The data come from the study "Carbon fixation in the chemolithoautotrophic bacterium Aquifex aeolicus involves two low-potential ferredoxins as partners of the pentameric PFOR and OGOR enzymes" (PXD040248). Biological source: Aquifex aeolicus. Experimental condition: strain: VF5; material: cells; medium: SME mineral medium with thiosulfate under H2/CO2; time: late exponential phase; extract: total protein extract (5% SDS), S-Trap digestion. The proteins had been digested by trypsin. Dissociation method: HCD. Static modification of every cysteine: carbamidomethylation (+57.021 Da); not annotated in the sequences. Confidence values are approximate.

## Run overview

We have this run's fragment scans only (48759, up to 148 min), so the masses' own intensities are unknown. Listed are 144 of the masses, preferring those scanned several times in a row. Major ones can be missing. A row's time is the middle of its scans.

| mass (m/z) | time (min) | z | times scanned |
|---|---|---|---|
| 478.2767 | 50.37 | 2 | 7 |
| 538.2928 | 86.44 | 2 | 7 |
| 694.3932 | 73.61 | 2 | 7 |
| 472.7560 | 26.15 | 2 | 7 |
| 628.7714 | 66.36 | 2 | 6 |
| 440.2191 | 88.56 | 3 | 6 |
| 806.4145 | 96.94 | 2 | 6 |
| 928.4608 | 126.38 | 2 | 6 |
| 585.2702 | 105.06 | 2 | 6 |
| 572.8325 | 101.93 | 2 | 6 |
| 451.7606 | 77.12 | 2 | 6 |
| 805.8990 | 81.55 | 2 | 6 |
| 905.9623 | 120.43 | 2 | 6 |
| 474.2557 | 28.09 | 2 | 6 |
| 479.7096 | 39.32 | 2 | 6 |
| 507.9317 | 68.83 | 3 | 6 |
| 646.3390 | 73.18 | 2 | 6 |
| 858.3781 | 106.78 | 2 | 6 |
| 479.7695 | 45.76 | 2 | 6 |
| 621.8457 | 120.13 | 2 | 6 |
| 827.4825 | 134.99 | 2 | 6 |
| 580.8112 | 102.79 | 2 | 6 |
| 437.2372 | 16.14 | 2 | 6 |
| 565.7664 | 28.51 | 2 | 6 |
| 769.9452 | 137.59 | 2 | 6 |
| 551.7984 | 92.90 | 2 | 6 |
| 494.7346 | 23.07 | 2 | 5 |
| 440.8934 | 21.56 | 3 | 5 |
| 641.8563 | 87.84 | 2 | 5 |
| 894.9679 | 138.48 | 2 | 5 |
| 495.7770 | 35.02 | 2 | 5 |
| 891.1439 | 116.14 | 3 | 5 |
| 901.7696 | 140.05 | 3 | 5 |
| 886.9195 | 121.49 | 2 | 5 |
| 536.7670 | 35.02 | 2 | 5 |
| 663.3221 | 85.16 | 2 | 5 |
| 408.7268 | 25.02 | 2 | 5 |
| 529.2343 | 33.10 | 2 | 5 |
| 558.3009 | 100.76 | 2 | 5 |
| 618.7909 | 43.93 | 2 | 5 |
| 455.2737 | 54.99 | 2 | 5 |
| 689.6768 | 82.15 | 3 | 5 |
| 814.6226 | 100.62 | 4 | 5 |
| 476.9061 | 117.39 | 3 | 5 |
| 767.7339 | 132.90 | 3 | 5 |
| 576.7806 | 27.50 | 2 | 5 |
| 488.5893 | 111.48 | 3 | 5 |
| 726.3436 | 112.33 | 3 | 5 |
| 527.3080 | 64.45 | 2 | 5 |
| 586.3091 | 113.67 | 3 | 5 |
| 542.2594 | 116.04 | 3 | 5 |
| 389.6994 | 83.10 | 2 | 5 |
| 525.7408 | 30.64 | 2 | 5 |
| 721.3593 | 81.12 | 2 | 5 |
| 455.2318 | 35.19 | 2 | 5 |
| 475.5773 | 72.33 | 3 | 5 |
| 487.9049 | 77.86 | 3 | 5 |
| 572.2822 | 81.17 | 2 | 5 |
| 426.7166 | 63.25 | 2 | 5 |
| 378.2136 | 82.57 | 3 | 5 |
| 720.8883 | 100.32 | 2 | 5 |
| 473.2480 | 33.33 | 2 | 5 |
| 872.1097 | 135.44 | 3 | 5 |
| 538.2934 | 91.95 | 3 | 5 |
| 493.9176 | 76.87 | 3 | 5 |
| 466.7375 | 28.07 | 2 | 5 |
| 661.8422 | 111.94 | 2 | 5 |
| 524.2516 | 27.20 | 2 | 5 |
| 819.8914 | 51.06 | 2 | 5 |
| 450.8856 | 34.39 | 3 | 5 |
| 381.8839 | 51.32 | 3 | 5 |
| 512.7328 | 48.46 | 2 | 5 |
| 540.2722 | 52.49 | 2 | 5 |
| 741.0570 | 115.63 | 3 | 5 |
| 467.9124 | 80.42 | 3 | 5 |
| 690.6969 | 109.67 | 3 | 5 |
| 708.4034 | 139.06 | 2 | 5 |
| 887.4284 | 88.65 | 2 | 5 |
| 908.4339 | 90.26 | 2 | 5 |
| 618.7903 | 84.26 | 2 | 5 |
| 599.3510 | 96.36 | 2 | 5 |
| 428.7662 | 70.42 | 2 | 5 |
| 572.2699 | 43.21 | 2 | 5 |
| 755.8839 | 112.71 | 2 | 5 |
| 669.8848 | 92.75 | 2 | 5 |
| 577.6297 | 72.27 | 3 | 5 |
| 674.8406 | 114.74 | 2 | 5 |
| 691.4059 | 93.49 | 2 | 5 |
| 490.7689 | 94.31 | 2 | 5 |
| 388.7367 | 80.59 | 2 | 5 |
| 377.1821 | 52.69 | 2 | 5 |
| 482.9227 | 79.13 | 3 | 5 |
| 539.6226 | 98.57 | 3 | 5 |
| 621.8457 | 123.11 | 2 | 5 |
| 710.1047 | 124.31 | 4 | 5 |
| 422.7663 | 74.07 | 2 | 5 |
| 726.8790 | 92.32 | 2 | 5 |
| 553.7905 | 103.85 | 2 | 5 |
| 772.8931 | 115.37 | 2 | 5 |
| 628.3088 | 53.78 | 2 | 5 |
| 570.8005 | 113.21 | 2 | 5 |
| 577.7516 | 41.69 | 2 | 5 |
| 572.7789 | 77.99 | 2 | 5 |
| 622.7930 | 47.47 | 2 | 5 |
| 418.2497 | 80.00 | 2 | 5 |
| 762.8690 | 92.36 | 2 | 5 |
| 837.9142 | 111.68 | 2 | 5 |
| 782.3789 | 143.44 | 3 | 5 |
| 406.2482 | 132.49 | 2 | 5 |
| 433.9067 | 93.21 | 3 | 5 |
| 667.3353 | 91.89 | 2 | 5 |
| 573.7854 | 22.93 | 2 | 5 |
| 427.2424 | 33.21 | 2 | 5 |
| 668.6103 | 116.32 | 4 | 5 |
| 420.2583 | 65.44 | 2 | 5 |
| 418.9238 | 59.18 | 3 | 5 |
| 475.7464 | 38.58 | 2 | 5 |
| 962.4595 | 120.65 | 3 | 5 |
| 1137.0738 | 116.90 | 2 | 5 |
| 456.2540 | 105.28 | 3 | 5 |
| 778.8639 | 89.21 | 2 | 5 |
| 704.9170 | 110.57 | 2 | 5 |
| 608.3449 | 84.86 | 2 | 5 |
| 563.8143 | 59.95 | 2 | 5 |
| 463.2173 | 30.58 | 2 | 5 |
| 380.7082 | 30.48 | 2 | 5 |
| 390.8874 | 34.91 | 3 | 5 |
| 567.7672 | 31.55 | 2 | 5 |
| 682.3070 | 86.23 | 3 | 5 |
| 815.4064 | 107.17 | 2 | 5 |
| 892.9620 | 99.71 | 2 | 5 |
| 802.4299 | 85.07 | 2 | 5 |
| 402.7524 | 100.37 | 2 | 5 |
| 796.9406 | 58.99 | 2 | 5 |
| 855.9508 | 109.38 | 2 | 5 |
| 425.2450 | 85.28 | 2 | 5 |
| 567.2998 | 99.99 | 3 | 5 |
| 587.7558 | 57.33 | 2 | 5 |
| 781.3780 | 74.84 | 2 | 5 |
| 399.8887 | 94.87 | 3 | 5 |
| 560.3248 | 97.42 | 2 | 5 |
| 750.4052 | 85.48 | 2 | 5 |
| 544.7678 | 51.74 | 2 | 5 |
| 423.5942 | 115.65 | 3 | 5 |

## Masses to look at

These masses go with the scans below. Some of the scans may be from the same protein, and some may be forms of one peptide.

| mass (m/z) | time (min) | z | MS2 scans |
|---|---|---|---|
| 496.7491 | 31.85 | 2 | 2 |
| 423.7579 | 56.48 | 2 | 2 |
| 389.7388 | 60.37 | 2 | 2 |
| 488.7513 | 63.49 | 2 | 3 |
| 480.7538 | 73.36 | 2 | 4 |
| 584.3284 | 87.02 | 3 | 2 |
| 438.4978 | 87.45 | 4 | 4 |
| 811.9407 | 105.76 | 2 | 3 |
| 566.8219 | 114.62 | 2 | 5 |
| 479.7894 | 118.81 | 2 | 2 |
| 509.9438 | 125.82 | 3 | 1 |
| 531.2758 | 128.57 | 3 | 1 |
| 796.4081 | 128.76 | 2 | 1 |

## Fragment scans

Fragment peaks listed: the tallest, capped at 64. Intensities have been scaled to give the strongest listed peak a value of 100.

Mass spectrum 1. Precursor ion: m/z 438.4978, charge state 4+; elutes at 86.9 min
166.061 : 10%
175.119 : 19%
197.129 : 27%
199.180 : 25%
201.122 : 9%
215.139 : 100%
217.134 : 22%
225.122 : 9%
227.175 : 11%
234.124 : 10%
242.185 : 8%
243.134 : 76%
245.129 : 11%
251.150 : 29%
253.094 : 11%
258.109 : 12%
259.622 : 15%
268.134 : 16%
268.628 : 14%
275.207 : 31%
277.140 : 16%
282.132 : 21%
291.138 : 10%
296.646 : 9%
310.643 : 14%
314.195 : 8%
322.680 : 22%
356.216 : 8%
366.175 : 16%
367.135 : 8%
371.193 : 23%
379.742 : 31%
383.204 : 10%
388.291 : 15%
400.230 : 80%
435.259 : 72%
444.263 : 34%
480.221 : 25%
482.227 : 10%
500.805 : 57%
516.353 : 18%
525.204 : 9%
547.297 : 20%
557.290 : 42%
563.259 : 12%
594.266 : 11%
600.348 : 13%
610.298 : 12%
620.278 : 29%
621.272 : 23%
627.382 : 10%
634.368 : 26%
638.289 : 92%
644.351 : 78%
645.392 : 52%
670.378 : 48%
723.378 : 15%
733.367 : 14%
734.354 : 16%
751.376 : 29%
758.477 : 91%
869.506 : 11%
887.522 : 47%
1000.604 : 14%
Identified fragments: 275.207 y2 +KK | 388.291 y3 +I | 516.353 y4 +Q | 645.392 y5 +E | 758.477 y6 +L | 379.742 y6 2+ | 887.522 y7 +E | 444.263 y7 2+ | 1000.604 y8 +L | 500.805 y8 2+ | 251.150 b2 +IH | 366.175 b3 +D | 480.221 b4 +N | 291.138 b5 2+ +T | 638.289 b6 +G | 751.376 b7 +L | 627.382 y5-H2O | 314.195 y5-H2O 2+ | 869.506 y7-H2O | 435.259 y7-H2O 2+ | 563.259 b5-H2O | 282.132 b5-H2O 2+ | 620.278 b6-H2O | 310.643 b6-H2O 2+ | 733.367 b7-H2O | 734.354 b7-NH3 | 610.298 a6 | 723.378 a7 | 199.180 internal LL-CO | 215.139 internal LE-CO | 225.122 internal LE-H2O | 227.175 internal LL | 242.185 internal IK | 243.134 internal LE | 253.094 internal HD | 258.109 internal EQ | 356.216 internal LLE | 367.135 internal HDN | 371.193 internal LEQ
Sequence: IHDNTGLLELEQIKK
Assignment confidence: 99%
Protein: Bacteriocin (aq_1760, O67639)

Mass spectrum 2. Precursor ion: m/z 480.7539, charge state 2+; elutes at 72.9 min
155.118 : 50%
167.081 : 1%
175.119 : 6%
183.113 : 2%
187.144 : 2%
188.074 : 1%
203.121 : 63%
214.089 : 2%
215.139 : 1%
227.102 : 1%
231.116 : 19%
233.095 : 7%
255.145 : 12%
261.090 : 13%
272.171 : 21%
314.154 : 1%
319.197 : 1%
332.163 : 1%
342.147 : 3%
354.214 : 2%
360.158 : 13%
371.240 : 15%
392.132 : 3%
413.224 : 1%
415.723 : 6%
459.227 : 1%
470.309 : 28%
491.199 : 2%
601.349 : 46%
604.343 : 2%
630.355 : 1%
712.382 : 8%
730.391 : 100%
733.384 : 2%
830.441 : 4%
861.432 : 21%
Identified fragments: 175.119 y1 +R | 272.171 y2 +P | 371.240 y3 +V | 470.309 y4 +V | 601.349 y5 +M | 730.391 y6 +E | 861.432 y7 +M | 231.116 b2 +VM | 360.158 b3 +E | 491.199 b4 +M | 255.145 y2-NH3 | 354.214 y3-NH3 | 712.382 y6-H2O | 342.147 b3-H2O | 203.121 a2 | 332.163 a3 | 233.095 internal ME-CO | 261.090 internal ME | 392.132 internal MEM | 459.227 internal EMVV
Sequence: VMEMVVPR
Assignment confidence: 99%
Protein: Bacteriocin (aq_1760, O67639)
Further peaks fit a co-eluting peptide: MPEWVTAK, charge 2, m/z 481.24; its peaks: 319.197 y3 | 604.343 y5 | 733.384 y6 | 830.441 y7

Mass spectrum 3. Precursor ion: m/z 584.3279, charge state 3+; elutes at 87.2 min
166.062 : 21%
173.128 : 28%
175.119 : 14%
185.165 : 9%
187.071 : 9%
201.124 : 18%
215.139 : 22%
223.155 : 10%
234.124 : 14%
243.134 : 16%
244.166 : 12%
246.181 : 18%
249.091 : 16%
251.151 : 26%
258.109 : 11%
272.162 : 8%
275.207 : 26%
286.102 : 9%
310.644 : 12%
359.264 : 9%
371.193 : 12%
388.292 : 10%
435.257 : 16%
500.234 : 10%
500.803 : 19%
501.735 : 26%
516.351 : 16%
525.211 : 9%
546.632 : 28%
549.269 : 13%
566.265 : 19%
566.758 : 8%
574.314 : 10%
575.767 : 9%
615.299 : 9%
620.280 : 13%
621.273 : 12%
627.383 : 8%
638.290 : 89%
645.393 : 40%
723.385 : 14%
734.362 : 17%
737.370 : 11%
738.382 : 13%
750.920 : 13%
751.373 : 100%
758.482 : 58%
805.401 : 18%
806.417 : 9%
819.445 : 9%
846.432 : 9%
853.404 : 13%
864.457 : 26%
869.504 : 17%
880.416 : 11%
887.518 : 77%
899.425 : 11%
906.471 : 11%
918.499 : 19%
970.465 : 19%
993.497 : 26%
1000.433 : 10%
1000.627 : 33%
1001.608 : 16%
Same neutral mass as scan 1, in a different charge state and at about the same time. Shared peaks include scan 1's b7, y2, y3, y4, y5, y6, y7 and y8 2+.
Identified fragments: 275.207 y2 +KK | 388.292 y3 +I | 516.351 y4 +Q | 645.393 y5 +E | 758.482 y6 +L | 887.518 y7 +E | 500.803 y8 2+ +L | 750.920 y13 2+ | 819.445 y14 2+ +H | 546.632 y14 3+ | 251.151 b2 +IH | 638.290 b6 | 751.373 b7 +L | 864.457 b8 +L | 993.497 b9 +E | 627.383 y5-H2O | 869.504 y7-H2O | 435.257 y7-H2O 2+ | 620.280 b6-H2O | 310.644 b6-H2O 2+ | 223.155 a2 | 215.139 internal LE-CO | 243.134 internal LE | 258.109 internal EQ | 272.162 internal TGL | 371.193 internal LEQ | 500.234 internal ELEQ
Sequence: IHDNTGLLELEQIKK
Assignment confidence: 99%
Protein: Bacteriocin (aq_1760, O67639)

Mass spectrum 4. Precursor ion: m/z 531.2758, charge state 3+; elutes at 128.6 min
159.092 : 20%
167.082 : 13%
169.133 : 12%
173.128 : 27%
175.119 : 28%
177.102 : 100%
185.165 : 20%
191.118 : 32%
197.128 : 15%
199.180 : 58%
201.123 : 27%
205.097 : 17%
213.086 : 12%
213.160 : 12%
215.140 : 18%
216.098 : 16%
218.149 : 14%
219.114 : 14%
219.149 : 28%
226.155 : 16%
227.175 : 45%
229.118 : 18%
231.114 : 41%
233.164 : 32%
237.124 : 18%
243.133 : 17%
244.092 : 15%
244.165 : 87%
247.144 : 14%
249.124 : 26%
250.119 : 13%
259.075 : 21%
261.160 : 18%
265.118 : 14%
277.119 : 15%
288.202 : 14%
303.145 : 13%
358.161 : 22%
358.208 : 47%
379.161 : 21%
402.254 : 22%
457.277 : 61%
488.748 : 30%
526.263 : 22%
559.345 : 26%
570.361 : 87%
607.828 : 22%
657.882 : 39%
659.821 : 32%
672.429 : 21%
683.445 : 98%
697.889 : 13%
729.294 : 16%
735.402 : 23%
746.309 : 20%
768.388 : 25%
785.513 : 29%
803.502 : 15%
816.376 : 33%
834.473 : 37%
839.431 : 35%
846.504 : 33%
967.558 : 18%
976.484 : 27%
Identified fragments: 244.165 y2 +PK | 358.208 y3 +N | 457.277 y4 +V | 570.361 y5 +I | 683.445 y6 +L | 846.504 y7 +Y | 205.097 b2 +GF | 746.309 b6 | 226.155 y2-H2O | 729.294 b6-NH3 | 177.102 a2 | 379.161 internal YTN
Sequence: GFYTNYYLIVNPK
Assignment confidence: 99%
Protein: Bacteriocin (aq_1760, O67639)

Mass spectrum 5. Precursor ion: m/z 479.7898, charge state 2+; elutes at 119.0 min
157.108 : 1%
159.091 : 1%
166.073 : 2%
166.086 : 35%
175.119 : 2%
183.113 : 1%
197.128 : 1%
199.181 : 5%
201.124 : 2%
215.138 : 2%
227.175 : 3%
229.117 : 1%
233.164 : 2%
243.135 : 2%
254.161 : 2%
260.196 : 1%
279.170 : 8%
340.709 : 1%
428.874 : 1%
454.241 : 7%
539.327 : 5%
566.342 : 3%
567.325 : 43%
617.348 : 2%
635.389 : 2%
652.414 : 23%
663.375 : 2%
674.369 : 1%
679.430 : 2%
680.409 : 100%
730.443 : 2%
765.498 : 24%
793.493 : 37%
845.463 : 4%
Identified fragments: 166.086 y1 +F | 279.170 y2 +I | 254.161 b2 +RP | 454.241 b4 +EA | 567.325 b5 +I | 680.409 b6 +L | 340.709 b6 2+ | 793.493 b7 +I | 663.375 b6-NH3 | 539.327 a5 | 652.414 a6 | 765.498 a7 | 199.181 internal IL-CO | 227.175 internal IL
Sequence: RPEAILIF
Assignment confidence: 98%
Protein: Bacteriocin (aq_1760, O67639)

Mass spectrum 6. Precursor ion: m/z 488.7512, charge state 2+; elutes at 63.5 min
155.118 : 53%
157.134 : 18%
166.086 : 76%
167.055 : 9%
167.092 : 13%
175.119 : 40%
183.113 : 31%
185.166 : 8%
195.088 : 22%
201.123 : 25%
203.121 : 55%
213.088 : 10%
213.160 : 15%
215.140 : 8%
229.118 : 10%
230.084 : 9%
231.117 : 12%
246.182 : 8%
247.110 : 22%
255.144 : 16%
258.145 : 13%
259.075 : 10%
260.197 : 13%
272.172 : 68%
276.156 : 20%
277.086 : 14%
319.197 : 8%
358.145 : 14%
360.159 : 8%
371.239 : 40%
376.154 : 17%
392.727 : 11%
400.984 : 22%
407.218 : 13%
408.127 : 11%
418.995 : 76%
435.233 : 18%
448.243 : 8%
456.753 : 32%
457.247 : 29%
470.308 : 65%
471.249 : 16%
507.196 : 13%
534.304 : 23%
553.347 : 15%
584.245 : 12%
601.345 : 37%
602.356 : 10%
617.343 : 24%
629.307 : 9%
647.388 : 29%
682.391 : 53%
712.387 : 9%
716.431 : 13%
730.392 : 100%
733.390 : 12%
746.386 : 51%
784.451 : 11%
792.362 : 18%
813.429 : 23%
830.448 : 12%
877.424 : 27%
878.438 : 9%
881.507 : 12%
Relative to scan 2, this peptide measures about 15.99 Da heavier. The peaks in common include scan 2's y1, y2, y3, y4, y5 and y6. Shifted by that mass: that scan's b2 to 247.110, b3 to 376.154, b4 to 507.196, y7 to 877.424.
Identified fragments: 175.119 y1 +R | 272.172 y2 +P | 371.239 y3 +V | 470.308 y4 +V | 601.345 y5 +M | 730.392 y6 +E | 877.424 y7 +M(+15.99) | 247.110 b2 +VM(+15.99) | 376.154 b3 +E | 507.196 b4 +M | 255.144 y2-NH3 | 712.387 y6-H2O | 813.429 y7-CH4SO | 183.113 b2-CH4SO | 358.145 b3-H2O | 456.753 prec-CH4SO 2+ | 360.159 internal EMV | 408.127 internal M(+15.99)EM
Sequence: VM(+15.99)EMVVPR
Assignment confidence: 98%
Protein: Bacteriocin (aq_1760, O67639)

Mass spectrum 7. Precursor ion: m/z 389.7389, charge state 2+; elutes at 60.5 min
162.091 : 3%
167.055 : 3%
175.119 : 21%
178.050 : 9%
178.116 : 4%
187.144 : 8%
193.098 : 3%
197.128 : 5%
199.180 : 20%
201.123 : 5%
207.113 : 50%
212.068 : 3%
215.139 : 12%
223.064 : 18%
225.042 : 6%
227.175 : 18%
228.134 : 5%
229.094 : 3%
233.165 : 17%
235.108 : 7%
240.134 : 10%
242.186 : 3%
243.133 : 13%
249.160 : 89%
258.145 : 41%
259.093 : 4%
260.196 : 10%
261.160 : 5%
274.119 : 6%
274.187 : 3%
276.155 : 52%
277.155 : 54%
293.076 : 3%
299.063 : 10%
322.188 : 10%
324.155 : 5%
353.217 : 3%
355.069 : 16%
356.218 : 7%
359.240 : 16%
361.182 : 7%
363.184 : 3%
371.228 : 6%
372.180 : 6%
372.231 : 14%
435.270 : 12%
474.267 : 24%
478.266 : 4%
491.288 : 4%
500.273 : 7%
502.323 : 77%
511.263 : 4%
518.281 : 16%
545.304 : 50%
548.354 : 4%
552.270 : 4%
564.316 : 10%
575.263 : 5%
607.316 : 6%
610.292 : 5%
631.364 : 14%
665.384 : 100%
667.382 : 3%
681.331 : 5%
Identified fragments: none
Sequence: unknown

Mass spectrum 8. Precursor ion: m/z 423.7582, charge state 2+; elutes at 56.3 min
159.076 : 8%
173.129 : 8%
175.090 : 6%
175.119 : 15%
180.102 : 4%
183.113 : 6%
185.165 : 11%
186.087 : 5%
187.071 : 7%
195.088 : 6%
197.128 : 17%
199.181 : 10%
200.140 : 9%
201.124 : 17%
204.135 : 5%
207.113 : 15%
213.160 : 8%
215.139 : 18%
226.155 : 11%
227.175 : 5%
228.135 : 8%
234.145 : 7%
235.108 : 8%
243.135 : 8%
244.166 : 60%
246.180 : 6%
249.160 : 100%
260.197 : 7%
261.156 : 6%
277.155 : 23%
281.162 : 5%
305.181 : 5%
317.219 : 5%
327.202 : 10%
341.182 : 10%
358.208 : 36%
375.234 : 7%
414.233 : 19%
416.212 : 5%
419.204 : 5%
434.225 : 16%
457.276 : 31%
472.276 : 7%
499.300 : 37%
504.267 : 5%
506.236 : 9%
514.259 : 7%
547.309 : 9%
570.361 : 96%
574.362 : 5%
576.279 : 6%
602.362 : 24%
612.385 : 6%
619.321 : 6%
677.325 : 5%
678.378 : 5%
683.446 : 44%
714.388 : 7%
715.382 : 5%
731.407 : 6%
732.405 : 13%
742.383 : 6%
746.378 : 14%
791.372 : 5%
Against scan 4, this peptide measures about 745.30 Da lighter. Shared peaks include scan 4's y2, y3, y4, y5 and y6.
Identified fragments: 244.166 y2 +PK | 358.208 y3 +N | 457.276 y4 +V | 570.361 y5 +I | 683.446 y6 +L | 277.155 b2 +YL | 226.155 y2-H2O | 341.182 y3-NH3 | 249.160 a2 | 185.165 internal IV-CO | 199.181 internal LI-CO | 213.160 internal IV | 227.175 internal LI | 327.202 internal IVN
Sequence: YLIVNPK
Assignment confidence: 99%
Protein: Bacteriocin (aq_1760, O67639)

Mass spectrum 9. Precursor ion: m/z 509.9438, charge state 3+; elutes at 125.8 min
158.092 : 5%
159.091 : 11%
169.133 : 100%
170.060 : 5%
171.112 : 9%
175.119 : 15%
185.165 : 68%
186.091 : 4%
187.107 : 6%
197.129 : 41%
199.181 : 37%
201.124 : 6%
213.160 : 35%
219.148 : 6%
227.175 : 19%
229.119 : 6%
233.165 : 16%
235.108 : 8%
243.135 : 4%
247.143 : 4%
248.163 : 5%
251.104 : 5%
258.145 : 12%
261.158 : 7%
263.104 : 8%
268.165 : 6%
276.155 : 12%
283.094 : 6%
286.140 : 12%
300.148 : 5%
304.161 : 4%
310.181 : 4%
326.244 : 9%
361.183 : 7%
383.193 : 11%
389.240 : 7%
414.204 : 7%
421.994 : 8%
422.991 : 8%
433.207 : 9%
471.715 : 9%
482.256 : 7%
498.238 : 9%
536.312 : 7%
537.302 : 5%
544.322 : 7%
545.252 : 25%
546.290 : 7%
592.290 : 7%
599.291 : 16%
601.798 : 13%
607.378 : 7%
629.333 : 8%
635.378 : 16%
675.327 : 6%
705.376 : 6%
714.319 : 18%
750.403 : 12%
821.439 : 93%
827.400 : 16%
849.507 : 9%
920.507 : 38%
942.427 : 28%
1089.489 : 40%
Identified fragments: 175.119 y1 +R | 304.161 y2 +E | 361.183 y3 +G | 498.238 y4 +H | 599.291 y5 +T | 300.148 y5 2+ | 714.319 y6 +D | 827.400 y7 +L | 414.204 y7 2+ | 942.427 y8 +D | 471.715 y8 2+ | 1089.489 y9 +F | 545.252 y9 2+ | 601.798 y10 2+ +L | 213.160 b2 +VI | 326.244 b3 +L | 158.092 y1-NH3 | 185.165 a2
Sequence: VILLFDLDTHGER
Assignment confidence: 99%
Protein: Toprim domain-containing protein (aq_2086, O67859)

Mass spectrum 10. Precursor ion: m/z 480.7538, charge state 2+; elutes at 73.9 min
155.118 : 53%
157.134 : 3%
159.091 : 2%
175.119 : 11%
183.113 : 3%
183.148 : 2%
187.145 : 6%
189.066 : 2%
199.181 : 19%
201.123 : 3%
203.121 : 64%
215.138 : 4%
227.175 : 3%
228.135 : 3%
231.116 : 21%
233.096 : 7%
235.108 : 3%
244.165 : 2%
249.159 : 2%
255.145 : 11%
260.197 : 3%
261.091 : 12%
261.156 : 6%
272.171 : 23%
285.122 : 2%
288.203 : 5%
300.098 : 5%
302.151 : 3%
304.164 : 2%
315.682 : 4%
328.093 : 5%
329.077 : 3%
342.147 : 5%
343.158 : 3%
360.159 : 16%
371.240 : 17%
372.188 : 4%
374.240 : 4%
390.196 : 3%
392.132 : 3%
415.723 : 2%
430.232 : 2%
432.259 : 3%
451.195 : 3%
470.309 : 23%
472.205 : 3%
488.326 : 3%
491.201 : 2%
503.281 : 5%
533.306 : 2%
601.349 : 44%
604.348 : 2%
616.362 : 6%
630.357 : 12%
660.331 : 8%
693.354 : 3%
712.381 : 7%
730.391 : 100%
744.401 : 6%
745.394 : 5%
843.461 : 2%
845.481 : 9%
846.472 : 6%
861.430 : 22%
The same precursor as scan 2. Recurring here: that scan's b4, y1, y2, y3, y4, y5, y6 and y7.
Identified fragments: 175.119 y1 +R | 272.171 y2 +P | 371.240 y3 +V | 470.309 y4 +V | 601.349 y5 +M | 730.391 y6 +E | 861.430 y7 +M | 231.116 b2 +VM | 360.159 b3 +E | 491.201 b4 +M | 255.145 y2-NH3 | 712.381 y6-H2O | 342.147 b3-H2O | 203.121 a2 | 233.096 internal ME-CO | 261.091 internal ME | 392.132 internal MEM
Sequence: VMEMVVPR
Assignment confidence: 99%
Protein: Bacteriocin (aq_1760, O67639)

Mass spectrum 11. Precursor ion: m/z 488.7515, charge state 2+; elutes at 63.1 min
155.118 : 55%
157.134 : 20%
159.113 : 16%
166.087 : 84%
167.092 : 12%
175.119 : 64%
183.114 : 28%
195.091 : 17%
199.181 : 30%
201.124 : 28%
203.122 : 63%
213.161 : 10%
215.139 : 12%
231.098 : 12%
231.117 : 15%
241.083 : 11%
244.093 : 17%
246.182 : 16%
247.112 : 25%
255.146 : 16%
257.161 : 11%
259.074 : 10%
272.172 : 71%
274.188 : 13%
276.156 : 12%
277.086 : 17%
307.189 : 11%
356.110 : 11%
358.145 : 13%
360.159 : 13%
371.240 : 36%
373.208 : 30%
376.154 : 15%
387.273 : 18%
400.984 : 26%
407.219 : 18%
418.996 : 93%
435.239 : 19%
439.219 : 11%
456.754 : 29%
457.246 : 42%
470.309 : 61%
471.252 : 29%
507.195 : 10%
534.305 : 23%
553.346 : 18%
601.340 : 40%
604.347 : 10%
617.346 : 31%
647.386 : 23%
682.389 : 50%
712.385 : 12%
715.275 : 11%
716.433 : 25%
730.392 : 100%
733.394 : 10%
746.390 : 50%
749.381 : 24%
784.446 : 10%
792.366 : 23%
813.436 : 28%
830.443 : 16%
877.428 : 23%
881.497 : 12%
The same precursor as scan 6 and at about the same time. Recurring here: that scan's b3, b4, y1, y2, y3, y4, y6 and y7.
Identified fragments: 175.119 y1 +R | 272.172 y2 +P | 371.240 y3 +V | 470.309 y4 +V | 730.392 y6 +EM | 877.428 y7 +M(+15.99) | 439.219 y7 2+ | 247.112 b2 +VM(+15.99) | 376.154 b3 +E | 507.195 b4 +M | 255.146 y2-NH3 | 712.385 y6-H2O | 813.436 y7-CH4SO | 407.219 y7-CH4SO 2+ | 183.114 b2-CH4SO | 358.145 b3-H2O | 456.754 prec-CH4SO 2+ | 360.159 internal EMV
Sequence: VM(+15.99)EMVVPR
Assignment confidence: 95%
Protein: Bacteriocin (aq_1760, O67639)

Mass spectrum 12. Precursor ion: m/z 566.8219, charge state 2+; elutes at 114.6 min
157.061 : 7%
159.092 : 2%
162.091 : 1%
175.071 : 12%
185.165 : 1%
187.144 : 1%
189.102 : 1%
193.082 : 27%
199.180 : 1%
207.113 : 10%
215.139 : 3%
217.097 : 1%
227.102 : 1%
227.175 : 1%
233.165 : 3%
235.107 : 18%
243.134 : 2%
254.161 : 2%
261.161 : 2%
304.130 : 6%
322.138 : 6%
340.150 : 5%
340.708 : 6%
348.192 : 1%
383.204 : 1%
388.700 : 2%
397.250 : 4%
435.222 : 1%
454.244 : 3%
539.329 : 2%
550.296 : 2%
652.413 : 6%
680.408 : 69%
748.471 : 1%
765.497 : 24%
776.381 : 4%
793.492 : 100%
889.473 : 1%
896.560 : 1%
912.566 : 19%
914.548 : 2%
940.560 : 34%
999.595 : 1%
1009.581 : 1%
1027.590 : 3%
Relative to scan 5, this peptide measures about 174.06 Da heavier. The peaks in common include scan 5's b2, b4, b6, b6 2+ and b7. Shifted by that mass: that scan's y1 to 340.150 (y3 here).
Identified fragments: 193.082 y2 +SS | 340.150 y3 +F | 254.161 b2 +RP | 383.204 b3 +E | 454.244 b4 +A | 680.408 b6 +IL | 340.708 b6 2+ | 793.492 b7 +I | 397.250 b7 2+ | 940.560 b8 +F | 1027.590 b9 +S | 175.071 y2-H2O | 322.138 y3-H2O | 435.222 y4-H2O | 550.296 b5-NH3 | 1009.581 b9-H2O | 652.413 a6 | 765.497 a7 | 912.566 a8 | 999.595 a9 | 199.180 internal IL-CO | 207.113 internal FS-CO | 217.097 internal FS-H2O | 227.102 internal PE | 227.175 internal IL | 233.165 internal IF-CO | 235.107 internal FS | 261.161 internal IF | 348.192 internal IFS
Sequence: RPEAILIFSS
Assignment confidence: 99%
Protein: Bacteriocin (aq_1760, O67639)

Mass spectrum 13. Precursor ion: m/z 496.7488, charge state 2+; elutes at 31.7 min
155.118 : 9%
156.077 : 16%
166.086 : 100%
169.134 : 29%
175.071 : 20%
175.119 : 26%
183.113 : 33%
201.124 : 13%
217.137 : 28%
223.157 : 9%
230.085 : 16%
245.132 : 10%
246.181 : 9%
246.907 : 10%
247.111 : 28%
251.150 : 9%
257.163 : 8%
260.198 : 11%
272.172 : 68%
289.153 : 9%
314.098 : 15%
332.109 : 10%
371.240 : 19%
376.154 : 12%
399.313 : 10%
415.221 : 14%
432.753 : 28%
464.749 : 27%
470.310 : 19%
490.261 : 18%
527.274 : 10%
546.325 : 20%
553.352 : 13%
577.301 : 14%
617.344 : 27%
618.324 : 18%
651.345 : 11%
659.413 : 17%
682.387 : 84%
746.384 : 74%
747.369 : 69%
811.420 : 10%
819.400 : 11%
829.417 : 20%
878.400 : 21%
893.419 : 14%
Relative to scan 11, this peptide measures about 15.99 Da heavier. Recurring here: scan 11's b2, b3, y1, y2, y3 and y4. Moved by the same mass: scan 11's y6 to 746.384, y7 to 893.419.
Identified fragments: 175.119 y1 +R | 272.172 y2 +P | 371.240 y3 +V | 470.310 y4 +V | 617.344 y5 +M(+15.99) | 746.384 y6 +E | 893.419 y7 +M(+15.99) | 247.111 b2 +VM(+15.99) | 376.154 b3 +E | 682.387 y6-CH4SO | 183.113 b2-CH4SO | 464.749 prec-CH4SO 2+
Sequence: VM(+15.99)EM(+15.99)VVPR
Assignment confidence: 99%
Protein: Bacteriocin (aq_1760, O67639)

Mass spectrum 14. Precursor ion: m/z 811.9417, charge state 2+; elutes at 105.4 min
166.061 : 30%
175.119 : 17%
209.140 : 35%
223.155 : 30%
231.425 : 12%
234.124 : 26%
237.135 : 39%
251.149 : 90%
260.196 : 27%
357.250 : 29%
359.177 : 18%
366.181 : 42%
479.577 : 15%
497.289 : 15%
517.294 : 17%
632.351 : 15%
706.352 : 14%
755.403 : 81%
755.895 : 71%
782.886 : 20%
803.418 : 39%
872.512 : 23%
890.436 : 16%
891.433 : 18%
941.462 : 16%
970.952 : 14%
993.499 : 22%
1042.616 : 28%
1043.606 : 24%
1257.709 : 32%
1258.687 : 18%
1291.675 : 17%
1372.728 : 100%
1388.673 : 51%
Against scan 3, the neutral mass is about 128.09 Da lighter. The peaks in common include that scan's b2 and b9. Moved by the same mass, divided by the ion's charge: that scan's y3 to 260.196 (y2 here), y5 to 517.294 (y4 here), y14 2+ to 755.403 (y13 2+ here).
Identified fragments: 260.196 y2 +IK | 517.294 y4 +EQ | 872.512 y7 +LEL | 1042.616 y9 +GL | 1257.709 y11 +NT | 1372.728 y12 +D | 755.403 y13 2+ +H | 251.149 b2 +IH | 366.181 b3 +D | 993.499 b9 | 223.155 a2 | 803.418 prec-NH3 2+
Sequence: IHDNTGLLELEQIK
Assignment confidence: 99%
Protein: Bacteriocin (aq_1760, O67639)

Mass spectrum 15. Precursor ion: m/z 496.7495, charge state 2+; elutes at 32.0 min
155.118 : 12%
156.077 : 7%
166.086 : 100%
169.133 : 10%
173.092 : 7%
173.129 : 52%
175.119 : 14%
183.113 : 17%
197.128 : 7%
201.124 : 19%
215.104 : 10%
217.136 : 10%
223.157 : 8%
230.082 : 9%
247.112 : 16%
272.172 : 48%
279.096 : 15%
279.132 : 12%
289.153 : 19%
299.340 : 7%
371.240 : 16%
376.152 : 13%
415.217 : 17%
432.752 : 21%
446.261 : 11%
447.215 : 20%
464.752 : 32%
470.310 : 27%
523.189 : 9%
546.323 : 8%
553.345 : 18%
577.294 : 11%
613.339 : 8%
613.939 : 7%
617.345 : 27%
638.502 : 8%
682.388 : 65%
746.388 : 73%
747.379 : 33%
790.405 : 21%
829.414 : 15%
The same precursor as scan 13 and at about the same time. Recurring here: scan 13's b2, b3, y1, y2, y3, y4, y5 and y6.
Identified fragments: 175.119 y1 +R | 272.172 y2 +P | 371.240 y3 +V | 470.310 y4 +V | 617.345 y5 +M(+15.99) | 746.388 y6 +E | 447.215 y7 2+ +M(+15.99) | 247.112 b2 +VM(+15.99) | 376.152 b3 +E | 523.189 b4 +M(+15.99) | 553.345 y5-CH4SO | 682.388 y6-CH4SO | 415.217 y7-CH4SO 2+ | 183.113 b2-CH4SO | 464.752 prec-CH4SO 2+
Sequence: VM(+15.99)EM(+15.99)VVPR
Assignment confidence: 99%
Protein: Bacteriocin (aq_1760, O67639)

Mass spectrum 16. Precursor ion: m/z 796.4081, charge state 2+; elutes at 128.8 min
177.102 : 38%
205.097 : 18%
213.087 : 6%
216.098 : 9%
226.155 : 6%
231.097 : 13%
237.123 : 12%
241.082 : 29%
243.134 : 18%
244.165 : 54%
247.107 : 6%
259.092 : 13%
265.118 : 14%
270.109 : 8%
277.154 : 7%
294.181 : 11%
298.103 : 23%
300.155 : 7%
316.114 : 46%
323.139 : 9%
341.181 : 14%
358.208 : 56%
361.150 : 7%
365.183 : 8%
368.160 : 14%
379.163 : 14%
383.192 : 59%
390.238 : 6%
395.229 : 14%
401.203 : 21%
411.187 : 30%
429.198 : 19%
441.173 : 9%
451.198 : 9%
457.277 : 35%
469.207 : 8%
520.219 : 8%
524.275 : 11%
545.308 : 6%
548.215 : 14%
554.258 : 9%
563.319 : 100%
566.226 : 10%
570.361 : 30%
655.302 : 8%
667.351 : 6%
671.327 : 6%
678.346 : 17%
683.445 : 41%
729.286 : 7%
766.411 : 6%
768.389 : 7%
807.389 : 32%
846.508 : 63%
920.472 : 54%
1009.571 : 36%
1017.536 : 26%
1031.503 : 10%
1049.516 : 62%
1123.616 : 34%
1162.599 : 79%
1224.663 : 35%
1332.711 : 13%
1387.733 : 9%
Same neutral mass as scan 4, in a different charge state and at about the same time. Shared peaks include scan 4's b2, y2, y3, y4, y5, y6 and y7.
Identified fragments: 244.165 y2 +PK | 358.208 y3 +N | 457.277 y4 +V | 570.361 y5 +I | 683.445 y6 +L | 846.508 y7 +Y | 1009.571 y8 +Y | 1123.616 y9 +N | 1224.663 y10 +T | 1387.733 y11 +Y | 205.097 b2 +GF | 368.160 b3 +Y | 469.207 b4 +T | 226.155 y2-H2O | 341.181 y3-NH3 | 451.198 b4-H2O | 566.226 b5-NH3 | 729.286 b6-NH3 | 177.102 a2 | 361.150 internal YTN-H2O | 379.163 internal YTN | 390.238 internal YLI | 554.258 internal NYYL
Sequence: GFYTNYYLIVNPK
Assignment confidence: 99%
Protein: Bacteriocin (aq_1760, O67639)

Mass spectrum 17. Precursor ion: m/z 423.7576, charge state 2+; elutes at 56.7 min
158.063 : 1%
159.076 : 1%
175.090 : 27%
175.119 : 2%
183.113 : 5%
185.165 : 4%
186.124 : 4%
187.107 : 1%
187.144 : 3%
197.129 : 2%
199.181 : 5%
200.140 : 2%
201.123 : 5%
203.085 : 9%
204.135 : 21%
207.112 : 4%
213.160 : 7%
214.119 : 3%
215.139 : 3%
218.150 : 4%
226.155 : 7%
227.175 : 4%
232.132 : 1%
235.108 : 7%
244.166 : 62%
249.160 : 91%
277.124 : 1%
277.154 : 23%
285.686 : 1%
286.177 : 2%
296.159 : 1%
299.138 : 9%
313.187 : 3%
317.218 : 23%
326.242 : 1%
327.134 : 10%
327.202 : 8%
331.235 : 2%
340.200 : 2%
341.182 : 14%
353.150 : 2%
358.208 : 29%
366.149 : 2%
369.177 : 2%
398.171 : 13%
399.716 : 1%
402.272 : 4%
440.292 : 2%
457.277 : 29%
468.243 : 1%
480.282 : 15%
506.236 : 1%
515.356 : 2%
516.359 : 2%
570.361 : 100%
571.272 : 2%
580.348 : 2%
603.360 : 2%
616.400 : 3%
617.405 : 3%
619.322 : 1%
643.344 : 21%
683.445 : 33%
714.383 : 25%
Same precursor as scan 8 and at about the same time. Shared peaks include that scan's b2, y2, y3, y4, y5 and y6.
Identified fragments: 244.166 y2 +PK | 358.208 y3 +N | 457.277 y4 +V | 570.361 y5 +I | 285.686 y5 2+ | 683.445 y6 +L | 277.154 b2 +YL | 226.155 y2-H2O | 340.200 y3-H2O | 341.182 y3-NH3 | 249.160 a2 | 185.165 internal IV-CO | 186.124 internal VN-CO | 199.181 internal LI-CO | 213.160 internal IV | 214.119 internal VN | 227.175 internal LI | 326.242 internal LIV | 327.202 internal IVN
Sequence: YLIVNPK
Assignment confidence: 99%
Protein: Bacteriocin (aq_1760, O67639)

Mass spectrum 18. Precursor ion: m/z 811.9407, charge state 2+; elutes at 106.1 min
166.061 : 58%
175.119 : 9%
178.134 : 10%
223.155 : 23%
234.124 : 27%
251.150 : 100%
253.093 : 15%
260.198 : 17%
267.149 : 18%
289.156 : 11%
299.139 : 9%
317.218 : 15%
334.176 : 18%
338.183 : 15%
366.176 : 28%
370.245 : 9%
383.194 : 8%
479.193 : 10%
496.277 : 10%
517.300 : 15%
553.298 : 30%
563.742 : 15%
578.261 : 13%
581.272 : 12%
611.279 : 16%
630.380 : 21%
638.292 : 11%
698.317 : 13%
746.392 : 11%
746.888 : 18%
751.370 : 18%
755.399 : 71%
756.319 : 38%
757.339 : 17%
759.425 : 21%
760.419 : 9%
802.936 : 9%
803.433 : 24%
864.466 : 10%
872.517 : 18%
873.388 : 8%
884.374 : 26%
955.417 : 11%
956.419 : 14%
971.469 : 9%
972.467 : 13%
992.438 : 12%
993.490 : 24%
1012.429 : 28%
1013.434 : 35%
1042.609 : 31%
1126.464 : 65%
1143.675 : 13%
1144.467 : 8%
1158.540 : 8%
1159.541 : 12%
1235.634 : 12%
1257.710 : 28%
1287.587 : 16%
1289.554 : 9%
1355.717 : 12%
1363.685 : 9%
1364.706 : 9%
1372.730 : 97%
Same precursor as scan 14. The peaks in common include scan 14's b9, y2, y4, y7, y9, y11, y12 and y13 2+.
Identified fragments: 260.198 y2 +IK | 517.300 y4 +EQ | 630.380 y5 +L | 759.425 y6 +E | 872.517 y7 +L | 1042.609 y9 +GL | 1143.675 y10 +T | 1257.710 y11 +N | 1372.730 y12 +D | 755.399 y13 2+ +H | 251.150 b2 +IH | 366.176 b3 +D | 581.272 b5 +NT | 638.292 b6 +G | 751.370 b7 +L | 864.466 b8 +L | 993.490 b9 +E | 1235.634 b11 +LE | 1363.685 b12 +Q | 370.245 y3-H2O | 1355.717 y12-NH3 | 746.392 y13-H2O 2+ | 746.888 y13-NH3 2+ | 223.155 a2 | 338.183 a3 | 802.936 prec-H2O 2+ | 803.433 prec-NH3 2+ | 253.093 internal HD
Sequence: IHDNTGLLELEQIK
Assignment confidence: 99%
Protein: Bacteriocin (aq_1760, O67639)
Further peaks fit a co-eluting peptide: FFPDHEVVGEEMGAEGSGSEYR, charge 3, m/z 810.35; its peaks: 175.119 y1 | 611.279 y5 | 884.374 y8 | 955.417 y9 | 971.469 b8 | 1012.429 y10

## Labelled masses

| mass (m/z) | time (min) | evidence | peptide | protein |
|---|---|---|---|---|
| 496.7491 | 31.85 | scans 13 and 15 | VM(+15.99)EM(+15.99)VVPR | Bacteriocin (O67639) |
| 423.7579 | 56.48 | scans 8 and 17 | YLIVNPK | Bacteriocin (O67639) |
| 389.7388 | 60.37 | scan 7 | unknown | - |
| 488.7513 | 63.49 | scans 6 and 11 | VM(+15.99)EMVVPR | Bacteriocin (O67639) |
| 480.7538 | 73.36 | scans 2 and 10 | VMEMVVPR | Bacteriocin (O67639) |
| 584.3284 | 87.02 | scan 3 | IHDNTGLLELEQIKK | Bacteriocin (O67639) |
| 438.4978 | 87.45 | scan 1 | IHDNTGLLELEQIKK | Bacteriocin (O67639) |
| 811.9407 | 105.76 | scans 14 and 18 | IHDNTGLLELEQIK | Bacteriocin (O67639) |
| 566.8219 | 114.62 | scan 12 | RPEAILIFSS | Bacteriocin (O67639) |
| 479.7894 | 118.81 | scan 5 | RPEAILIF | Bacteriocin (O67639) |
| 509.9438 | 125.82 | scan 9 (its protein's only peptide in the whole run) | VILLFDLDTHGER | Toprim domain-containing protein (O67859) (rests on one peptide) |
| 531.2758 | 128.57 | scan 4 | GFYTNYYLIVNPK | Bacteriocin (O67639) |
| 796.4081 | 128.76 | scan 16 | GFYTNYYLIVNPK | Bacteriocin (O67639) |

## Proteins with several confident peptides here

- Scans 1, 2, 3, 4, 5, 6, 8, 10, 11, 12, 13, 14, 15, 16, 17 and 18: 7 peptides of Bacteriocin (aq_1760, O67639). These scans cover residues 178-190, 198-212, 262-269 and 272-281 of its 281 residues.